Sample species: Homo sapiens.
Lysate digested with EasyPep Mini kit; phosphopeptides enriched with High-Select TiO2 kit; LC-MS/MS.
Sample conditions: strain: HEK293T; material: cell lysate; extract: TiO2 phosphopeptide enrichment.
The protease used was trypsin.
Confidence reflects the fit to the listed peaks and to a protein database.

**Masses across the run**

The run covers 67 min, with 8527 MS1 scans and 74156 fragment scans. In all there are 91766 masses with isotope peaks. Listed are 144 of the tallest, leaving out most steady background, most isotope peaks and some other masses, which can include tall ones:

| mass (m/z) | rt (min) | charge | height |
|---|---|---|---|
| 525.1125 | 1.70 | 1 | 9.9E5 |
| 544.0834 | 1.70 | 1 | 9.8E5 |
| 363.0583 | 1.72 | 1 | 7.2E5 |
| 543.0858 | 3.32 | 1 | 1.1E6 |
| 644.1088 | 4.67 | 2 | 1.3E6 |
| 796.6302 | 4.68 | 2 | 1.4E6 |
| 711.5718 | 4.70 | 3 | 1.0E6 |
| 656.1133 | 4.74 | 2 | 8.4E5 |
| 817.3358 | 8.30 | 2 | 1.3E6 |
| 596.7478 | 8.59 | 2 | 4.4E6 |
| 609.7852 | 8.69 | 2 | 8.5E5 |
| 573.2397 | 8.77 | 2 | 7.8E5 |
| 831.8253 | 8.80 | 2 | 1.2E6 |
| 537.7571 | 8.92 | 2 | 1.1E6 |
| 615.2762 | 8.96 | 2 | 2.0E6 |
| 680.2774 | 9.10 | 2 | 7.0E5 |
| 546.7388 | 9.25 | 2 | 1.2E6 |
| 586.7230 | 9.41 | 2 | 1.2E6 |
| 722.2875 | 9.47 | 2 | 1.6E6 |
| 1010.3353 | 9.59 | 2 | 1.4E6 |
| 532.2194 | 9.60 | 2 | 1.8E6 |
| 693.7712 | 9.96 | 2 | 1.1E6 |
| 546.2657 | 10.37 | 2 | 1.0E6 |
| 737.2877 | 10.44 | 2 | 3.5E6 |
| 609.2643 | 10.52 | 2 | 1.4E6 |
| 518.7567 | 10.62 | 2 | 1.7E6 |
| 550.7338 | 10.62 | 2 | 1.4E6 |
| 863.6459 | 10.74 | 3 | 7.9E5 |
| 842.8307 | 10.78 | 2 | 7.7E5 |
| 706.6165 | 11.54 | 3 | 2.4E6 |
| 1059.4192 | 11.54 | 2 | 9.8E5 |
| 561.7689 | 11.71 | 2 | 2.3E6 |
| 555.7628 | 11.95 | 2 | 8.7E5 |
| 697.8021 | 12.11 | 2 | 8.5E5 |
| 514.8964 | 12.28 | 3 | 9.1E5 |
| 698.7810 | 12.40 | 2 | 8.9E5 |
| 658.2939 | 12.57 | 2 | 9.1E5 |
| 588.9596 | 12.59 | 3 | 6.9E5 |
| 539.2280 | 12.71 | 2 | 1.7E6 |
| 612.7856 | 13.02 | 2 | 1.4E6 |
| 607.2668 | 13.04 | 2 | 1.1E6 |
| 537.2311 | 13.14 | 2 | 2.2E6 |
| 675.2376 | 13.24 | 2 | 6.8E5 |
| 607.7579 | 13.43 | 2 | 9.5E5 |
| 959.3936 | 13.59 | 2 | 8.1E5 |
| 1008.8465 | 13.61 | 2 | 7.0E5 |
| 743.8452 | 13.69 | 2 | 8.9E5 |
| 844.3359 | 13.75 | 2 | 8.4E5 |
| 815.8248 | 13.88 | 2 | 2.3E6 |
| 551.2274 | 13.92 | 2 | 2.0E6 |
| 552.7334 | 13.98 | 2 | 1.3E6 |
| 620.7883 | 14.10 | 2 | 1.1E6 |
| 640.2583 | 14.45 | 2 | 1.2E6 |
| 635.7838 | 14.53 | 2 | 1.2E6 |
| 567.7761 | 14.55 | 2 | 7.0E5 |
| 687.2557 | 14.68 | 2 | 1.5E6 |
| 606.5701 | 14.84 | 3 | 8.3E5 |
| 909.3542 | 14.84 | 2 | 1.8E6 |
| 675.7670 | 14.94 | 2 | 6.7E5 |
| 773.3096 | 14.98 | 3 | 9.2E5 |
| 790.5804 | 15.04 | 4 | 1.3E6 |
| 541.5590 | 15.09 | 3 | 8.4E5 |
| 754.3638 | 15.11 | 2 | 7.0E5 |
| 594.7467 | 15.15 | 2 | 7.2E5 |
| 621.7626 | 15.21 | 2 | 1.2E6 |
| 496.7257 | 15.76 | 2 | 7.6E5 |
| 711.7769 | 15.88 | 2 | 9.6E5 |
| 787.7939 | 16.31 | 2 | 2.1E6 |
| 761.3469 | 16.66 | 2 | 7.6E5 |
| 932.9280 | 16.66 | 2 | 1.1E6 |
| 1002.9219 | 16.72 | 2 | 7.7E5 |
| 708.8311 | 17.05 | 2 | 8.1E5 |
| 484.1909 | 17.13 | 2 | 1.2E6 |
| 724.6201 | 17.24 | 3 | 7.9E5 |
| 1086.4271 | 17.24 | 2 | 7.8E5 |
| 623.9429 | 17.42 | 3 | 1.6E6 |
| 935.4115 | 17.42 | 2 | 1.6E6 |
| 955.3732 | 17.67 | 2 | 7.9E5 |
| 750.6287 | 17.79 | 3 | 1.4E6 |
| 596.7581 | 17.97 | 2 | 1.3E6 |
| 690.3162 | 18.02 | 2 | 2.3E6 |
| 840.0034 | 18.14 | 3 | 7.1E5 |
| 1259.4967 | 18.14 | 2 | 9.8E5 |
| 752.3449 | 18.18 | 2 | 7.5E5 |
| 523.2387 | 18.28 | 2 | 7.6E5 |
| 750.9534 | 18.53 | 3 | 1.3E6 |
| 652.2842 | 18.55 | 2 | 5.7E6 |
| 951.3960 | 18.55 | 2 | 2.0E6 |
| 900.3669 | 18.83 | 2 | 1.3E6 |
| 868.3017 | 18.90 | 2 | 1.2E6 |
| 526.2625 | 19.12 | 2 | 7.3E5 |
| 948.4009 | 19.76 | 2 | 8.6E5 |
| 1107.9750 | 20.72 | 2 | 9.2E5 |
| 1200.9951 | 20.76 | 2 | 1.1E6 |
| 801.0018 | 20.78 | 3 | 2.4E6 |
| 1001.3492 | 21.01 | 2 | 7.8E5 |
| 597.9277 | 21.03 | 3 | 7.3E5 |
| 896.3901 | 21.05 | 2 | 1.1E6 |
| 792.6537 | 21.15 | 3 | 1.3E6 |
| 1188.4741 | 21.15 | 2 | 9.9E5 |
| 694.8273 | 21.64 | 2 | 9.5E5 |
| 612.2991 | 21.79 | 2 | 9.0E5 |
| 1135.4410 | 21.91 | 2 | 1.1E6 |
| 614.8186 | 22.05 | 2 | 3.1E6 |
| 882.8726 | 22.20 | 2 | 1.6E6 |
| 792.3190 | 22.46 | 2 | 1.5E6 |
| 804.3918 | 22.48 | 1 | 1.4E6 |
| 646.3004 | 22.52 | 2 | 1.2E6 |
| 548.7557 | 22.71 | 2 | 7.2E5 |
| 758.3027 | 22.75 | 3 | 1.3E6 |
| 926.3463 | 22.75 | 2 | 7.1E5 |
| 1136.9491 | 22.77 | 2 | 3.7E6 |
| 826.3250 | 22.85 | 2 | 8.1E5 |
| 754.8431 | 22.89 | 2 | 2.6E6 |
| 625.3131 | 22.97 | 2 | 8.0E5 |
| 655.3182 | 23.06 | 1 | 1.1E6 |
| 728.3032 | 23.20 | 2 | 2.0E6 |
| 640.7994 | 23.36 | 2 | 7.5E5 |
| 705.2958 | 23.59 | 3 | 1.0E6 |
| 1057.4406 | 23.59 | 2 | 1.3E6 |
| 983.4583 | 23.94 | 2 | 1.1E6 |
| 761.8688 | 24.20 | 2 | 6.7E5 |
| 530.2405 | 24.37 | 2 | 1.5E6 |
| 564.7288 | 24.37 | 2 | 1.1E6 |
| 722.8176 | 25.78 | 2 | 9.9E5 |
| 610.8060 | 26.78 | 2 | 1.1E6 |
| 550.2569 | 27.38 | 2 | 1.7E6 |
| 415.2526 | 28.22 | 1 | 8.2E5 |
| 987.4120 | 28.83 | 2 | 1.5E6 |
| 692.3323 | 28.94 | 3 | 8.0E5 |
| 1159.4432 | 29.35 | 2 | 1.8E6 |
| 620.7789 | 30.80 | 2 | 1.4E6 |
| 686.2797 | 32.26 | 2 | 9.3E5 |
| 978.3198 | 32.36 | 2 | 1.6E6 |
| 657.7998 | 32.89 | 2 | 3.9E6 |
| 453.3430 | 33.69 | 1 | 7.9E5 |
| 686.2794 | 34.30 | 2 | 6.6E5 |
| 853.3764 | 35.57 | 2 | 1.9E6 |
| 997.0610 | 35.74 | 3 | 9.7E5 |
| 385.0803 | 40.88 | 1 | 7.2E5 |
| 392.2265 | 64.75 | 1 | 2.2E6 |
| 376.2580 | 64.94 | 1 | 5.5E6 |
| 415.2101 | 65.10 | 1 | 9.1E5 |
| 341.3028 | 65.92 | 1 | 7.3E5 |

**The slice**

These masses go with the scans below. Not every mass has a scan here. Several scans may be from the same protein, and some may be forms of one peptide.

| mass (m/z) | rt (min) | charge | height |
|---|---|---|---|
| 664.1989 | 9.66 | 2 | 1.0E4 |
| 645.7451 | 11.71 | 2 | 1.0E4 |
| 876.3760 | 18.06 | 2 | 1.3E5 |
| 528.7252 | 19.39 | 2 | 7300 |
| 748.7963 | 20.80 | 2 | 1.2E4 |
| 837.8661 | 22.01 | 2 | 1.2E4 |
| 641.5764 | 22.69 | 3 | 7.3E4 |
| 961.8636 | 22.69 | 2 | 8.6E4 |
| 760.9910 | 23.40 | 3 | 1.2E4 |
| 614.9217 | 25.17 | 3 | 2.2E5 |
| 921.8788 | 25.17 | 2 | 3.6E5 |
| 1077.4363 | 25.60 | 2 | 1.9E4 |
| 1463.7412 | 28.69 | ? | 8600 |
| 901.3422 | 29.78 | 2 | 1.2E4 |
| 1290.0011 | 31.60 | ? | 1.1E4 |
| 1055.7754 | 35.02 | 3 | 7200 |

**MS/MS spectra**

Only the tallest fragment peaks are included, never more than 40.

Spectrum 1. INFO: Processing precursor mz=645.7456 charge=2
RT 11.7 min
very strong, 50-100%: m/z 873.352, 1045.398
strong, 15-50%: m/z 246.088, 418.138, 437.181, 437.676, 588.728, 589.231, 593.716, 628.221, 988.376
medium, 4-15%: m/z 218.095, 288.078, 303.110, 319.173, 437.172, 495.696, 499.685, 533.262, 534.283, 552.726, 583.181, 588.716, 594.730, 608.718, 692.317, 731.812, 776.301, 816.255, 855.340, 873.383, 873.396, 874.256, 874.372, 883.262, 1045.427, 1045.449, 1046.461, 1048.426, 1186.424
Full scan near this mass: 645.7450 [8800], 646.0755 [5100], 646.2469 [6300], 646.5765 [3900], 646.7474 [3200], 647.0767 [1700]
Top hit: NMGDPY[+79.9663]GSGGQK - firm
Peak labels:
533.262,y6
776.301,y7 +Y[+79.9663]
873.352,y8 +P
437.181,y8^2
988.376,y9 +D
1045.398,y10 +G
588.728,y11^2 +M
246.088,b2 +NM
303.110,b3 +G
418.138,b4 +D
855.340,y8-H2O
218.095,a2
589.231,y11^2 iso1

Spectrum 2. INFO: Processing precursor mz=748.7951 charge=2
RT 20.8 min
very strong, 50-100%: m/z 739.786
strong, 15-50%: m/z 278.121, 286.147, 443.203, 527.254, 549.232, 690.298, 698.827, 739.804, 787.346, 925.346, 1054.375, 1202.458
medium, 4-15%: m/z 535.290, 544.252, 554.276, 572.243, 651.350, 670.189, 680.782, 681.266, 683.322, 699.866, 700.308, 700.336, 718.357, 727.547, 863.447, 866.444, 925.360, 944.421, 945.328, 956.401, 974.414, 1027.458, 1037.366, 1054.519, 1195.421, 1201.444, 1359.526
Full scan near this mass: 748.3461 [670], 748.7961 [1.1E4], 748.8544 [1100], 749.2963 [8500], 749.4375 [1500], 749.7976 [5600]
Top hit: HGTFEY[+79.9663]EYSQR - speculative; alternatively HGTFEYEY[+79.9663]SQR - speculative
Too few site-determining ions to place the modification firmly.
Peak labels under the best match:
925.346,y6
1054.375,y7 +E
1201.444,y8 +F
1359.526,y10 +GT
443.203,b4
572.243,b5 +E
286.147,y2-NH3
1037.366,y7-NH3
278.121,b3-H2O
544.252,a5
739.786,precursor-H2O^2

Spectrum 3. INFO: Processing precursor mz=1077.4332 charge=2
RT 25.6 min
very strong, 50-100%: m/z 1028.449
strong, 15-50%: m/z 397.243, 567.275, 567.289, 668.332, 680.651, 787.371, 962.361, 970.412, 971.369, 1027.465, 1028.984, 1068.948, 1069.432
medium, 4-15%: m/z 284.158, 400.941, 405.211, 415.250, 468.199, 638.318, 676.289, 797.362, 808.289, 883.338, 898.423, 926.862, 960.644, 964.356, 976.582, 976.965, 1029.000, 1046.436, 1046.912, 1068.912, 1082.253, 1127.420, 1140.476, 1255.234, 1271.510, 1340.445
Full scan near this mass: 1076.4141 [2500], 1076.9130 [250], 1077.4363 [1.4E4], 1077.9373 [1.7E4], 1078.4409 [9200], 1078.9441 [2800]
Top hit: LTSIGS[+79.9663]DEDEETETYQEK - fair; alternatively LTS[+79.9663]IGSDEDEETETYQEK - speculative; alternatively LT[+79.9663]SIGSDEDEETETYQEK - speculative
Too few site-determining ions to place the modification firmly.
Peak labels under the best match:
567.275,y4
668.332,y5 +T
797.362,y6 +E
898.423,y7 +T
1027.465,y8 +E
1271.510,y10 +DE
926.862,y15^2
415.250,b4
883.338,b8
1127.420,b10 +DE
284.158,b3-H2O
397.243,b4-H2O
1028.449,precursor-H3PO4^2
1068.912,precursor-NH3^2

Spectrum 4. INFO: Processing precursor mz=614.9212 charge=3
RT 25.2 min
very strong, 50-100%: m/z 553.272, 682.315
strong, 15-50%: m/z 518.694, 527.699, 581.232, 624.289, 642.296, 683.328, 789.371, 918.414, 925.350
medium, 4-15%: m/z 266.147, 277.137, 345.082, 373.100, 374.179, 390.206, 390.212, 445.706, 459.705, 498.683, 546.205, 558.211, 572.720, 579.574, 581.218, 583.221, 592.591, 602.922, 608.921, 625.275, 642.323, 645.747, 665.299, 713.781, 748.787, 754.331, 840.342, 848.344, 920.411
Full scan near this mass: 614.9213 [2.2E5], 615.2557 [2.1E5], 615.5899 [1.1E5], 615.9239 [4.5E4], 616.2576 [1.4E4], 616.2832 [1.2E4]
Top hit: FAQHGTFEY[+79.9663]EYSQR - firm
Peak labels:
390.212,y3 +SQR
553.272,y4 +Y
277.137,y4^2
682.315,y5 +E
925.350,y6 +Y[+79.9663]
527.699,y7^2 +E
748.787,y11^2
848.344,y13^2 +AQ
642.296,b6
789.371,b7 +F
918.414,b8 +E
459.705,b8^2
581.218,b9^2 +Y[+79.9663]
645.747,b10^2 +E
665.299,y5-NH3
518.694,y7-H2O^2
624.289,b6-H2O
625.275,b6-NH3
572.720,b9-NH3^2
608.921,precursor-H2O^3

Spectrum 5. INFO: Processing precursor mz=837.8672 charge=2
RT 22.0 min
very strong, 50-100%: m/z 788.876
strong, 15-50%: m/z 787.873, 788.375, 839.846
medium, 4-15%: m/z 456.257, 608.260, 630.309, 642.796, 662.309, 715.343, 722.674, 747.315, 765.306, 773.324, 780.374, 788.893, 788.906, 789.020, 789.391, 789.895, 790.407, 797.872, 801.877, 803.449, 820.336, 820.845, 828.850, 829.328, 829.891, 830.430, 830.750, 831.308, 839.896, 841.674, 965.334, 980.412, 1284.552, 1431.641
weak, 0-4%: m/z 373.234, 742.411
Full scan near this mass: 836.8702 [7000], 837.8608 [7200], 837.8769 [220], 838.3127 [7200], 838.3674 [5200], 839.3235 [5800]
Top hit: RASSDLSIAS[+79.9663]SEEDK - tentative; alternatively RASSDLSIASS[+79.9663]EEDK - speculative
Too few site-determining ions to place the modification firmly.
Peak labels under the best match:
630.309,b6
830.430,b8 +SI
1284.552,b12
747.315,y7-H3PO4
788.876,precursor-H3PO4^2
828.850,precursor-H2O^2

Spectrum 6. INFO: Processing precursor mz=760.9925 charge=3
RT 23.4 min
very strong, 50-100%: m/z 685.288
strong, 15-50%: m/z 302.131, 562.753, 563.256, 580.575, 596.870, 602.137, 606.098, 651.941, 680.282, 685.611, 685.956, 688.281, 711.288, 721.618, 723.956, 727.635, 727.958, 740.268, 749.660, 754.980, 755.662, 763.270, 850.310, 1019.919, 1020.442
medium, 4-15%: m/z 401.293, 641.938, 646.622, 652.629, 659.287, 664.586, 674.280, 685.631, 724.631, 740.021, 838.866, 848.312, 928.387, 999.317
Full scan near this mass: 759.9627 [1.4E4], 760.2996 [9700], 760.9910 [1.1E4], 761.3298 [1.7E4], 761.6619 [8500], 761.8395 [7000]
Top hit: LESEM[+15.9949]EDAY[+79.9663]HEHQANLLR - tentative
Peak labels:
401.293,y3 +LLR
1019.919,y16^2
680.282,y16^3
850.310,b7
848.312,b13^2
754.980,precursor-H2O^3

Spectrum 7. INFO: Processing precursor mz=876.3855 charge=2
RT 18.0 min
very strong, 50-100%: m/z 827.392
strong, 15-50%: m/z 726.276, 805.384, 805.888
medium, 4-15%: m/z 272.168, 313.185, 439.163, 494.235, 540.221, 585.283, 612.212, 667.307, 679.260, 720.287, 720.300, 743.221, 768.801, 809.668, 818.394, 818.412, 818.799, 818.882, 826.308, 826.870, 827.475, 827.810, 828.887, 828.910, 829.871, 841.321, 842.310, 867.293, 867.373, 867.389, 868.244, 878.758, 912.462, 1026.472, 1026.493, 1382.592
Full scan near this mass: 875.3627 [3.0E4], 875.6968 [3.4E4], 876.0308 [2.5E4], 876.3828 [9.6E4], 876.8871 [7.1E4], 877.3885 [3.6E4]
Top hit: VNVPEESRN[+0.9840]GETS[+79.9663]PR - tentative
Peak labels:
272.168,y2 +PR
439.163,y3 +S[+79.9663]
540.221,y4 +T
726.276,y6 +GE
841.321,y7 +N[+0.9840]
720.287,y12^2
313.185,b3 +VNV
1026.493,b9
1382.592,b13-H3PO4
827.392,precursor-H3PO4^2
867.373,precursor-H2O^2

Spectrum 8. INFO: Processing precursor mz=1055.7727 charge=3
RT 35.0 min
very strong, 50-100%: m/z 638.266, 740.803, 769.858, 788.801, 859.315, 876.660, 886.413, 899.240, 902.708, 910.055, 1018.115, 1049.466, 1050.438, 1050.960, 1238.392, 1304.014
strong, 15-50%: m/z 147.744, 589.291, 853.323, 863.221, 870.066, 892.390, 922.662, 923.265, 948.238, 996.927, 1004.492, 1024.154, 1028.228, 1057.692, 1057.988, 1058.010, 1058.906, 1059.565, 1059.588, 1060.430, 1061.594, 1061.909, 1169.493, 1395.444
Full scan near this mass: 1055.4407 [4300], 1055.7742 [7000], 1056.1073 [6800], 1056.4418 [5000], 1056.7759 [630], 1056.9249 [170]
Top hit: no reliable match

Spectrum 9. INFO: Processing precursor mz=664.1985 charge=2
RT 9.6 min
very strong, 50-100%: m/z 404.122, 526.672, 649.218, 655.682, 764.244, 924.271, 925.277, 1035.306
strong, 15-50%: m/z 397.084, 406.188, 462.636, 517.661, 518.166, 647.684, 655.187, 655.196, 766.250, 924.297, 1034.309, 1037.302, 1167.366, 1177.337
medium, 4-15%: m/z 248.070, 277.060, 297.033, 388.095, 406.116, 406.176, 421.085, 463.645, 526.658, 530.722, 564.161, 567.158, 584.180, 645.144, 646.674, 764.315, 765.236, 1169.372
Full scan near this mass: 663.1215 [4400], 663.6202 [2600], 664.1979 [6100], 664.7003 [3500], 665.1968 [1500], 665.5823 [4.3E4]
Top hit: C[+57.0215]DQC[+57.0215]DY[+79.9663]AC[+57.0215]R - firm
Peak labels:
406.188,y3 +AC[+57.0215]R
649.218,y4 +Y[+79.9663]
764.244,y5 +D
924.271,y6 +C[+57.0215]
462.636,y6^2
526.672,y7^2 +Q
1167.366,y8 +D
584.180,y8^2
404.122,b3 +C[+57.0215]DQ
564.161,b4 +C[+57.0215]
1034.309,y7-H2O
1035.306,y7-NH3
517.661,y7-H2O^2
518.166,y7-NH3^2
248.070,a2
655.196,precursor-H2O^2
655.682,precursor-NH3^2
925.277,y6 iso1

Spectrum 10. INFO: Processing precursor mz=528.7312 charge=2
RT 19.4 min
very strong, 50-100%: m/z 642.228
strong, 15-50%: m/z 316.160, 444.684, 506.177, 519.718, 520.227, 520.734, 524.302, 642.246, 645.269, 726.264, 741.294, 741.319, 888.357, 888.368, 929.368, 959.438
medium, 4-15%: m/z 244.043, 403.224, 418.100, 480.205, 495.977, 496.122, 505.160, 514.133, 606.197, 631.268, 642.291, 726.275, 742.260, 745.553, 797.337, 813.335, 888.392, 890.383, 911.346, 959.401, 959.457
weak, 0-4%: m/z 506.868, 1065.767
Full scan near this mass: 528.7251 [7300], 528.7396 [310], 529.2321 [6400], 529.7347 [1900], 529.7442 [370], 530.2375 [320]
Top hit: PAFVHY[+79.9663]DK - firm
Peak labels:
505.160,y3 +Y[+79.9663]DK
642.228,y4 +H
741.294,y5 +V
888.368,y6 +F
444.684,y6^2
959.401,y7 +A
480.205,y7^2
316.160,b3 +PAF
519.718,precursor-H2O^2
496.122,int. HY[+79.9663]D

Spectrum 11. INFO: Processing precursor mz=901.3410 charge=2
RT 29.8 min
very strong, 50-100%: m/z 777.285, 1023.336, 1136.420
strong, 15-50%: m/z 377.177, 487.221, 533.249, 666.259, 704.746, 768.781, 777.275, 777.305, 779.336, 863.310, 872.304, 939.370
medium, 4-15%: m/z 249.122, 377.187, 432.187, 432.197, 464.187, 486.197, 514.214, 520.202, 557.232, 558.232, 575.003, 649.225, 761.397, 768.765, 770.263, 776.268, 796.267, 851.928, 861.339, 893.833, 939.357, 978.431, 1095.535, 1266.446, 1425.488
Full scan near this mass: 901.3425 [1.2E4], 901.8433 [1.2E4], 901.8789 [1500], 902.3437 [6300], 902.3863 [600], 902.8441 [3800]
Top hit: TFQC[+57.0215]ELC[+57.0215]SY[+79.9663]TC[+57.0215]PR - firm
Peak labels:
432.197,y3 +C[+57.0215]PR
533.249,y4 +T
776.268,y5 +Y[+79.9663]
863.310,y6 +S
1023.336,y7 +C[+57.0215]
1136.420,y8 +L
1425.488,y10 +C[+57.0215]E
777.285,y11^2 +Q
249.122,b2 +TF
377.187,b3 +Q
666.259,b5 +C[+57.0215]E
779.336,b6 +L
939.370,b7 +C[+57.0215]
704.746,y10-NH3^2
768.765,y11-NH3^2
649.225,b5-NH3

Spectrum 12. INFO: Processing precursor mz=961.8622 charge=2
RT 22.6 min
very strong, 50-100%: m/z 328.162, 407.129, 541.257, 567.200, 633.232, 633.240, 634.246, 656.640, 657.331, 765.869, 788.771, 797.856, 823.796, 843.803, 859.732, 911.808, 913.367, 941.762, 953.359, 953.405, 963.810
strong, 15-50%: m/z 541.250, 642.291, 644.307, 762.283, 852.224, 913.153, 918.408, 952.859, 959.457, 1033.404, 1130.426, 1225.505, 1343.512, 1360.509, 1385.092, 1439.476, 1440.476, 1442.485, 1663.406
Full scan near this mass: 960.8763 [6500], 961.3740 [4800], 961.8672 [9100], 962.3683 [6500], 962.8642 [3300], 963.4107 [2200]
Relative to scan 4, the neutral mass is about 79.97 Da heavier. Recurring here: scan 4's b6 and b8. Moved by the same mass, divided by the ion's charge: that scan's y4 to 633.240, y5 to 762.283, y11^2 to 788.771.
Top hit: FAQHGTFEY[+79.9663]EY[+79.9663]SQR - good
Peak labels:
633.240,y4
762.283,y5 +E
1439.476,y10
788.771,y11^2 +H
541.250,b5
642.291,b6 +T
918.408,b8 +FE
843.803,y12-H2O^2
952.859,precursor-H2O^2
953.359,precursor-NH3^2
1440.476,y10 iso1

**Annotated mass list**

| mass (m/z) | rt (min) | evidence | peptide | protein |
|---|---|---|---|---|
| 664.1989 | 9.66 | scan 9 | C[+57.0215]DQC[+57.0215]DY[+79.9663]AC[+57.0215]R | CTCF |
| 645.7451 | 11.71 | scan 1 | NMGDPY[+79.9663]GSGGQK | SFPQ |
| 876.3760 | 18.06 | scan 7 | VNVPEESRN[+0.9840]GETS[+79.9663]PR (uncertain) | ADD3, if the peptide is right |
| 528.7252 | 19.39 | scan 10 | PAFVHY[+79.9663]DK | PELP1 |
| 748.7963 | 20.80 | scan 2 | HGTFEY[+79.9663]EYSQR (only a guess) | SFPQ, if the peptide is right |
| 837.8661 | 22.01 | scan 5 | RASSDLSIAS[+79.9663]SEEDK (only a guess) | SLK, if the peptide is right |
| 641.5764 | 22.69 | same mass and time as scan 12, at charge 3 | FAQHGTFEY[+79.9663]EY[+79.9663]SQR | SFPQ |
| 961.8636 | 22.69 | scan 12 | FAQHGTFEY[+79.9663]EY[+79.9663]SQR | SFPQ |
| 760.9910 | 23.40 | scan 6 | LESEM[+15.9949]EDAY[+79.9663]HEHQANLLR (uncertain) | SFPQ, if the peptide is right |
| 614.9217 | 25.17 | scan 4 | FAQHGTFEY[+79.9663]EYSQR | SFPQ |
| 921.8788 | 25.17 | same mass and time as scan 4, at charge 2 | FAQHGTFEY[+79.9663]EYSQR | SFPQ |
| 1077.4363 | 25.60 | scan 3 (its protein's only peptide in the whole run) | LTSIGS[+79.9663]DEDEETETYQEK (site uncertain) | SLC12A6 (rests on one peptide) |
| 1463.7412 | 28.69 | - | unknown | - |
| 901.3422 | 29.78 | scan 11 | TFQC[+57.0215]ELC[+57.0215]SY[+79.9663]TC[+57.0215]PR | CTCF |
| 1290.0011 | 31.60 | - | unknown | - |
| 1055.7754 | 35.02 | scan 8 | unknown | - |

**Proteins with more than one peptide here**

- Scans 1, 4 and 12: 2 peptides of Splicing factor, proline- and glutamine-rich (SFPQ, P23246). These scans cover residues 480-493 and 619-630 of its 707 residues. Scans 2 and 6 may belong here too.
- Scans 9 and 11: 2 peptides of Transcriptional repressor CTCF (CTCF, P49711). These scans cover residues 265-277 and 497-505 of its 727 residues.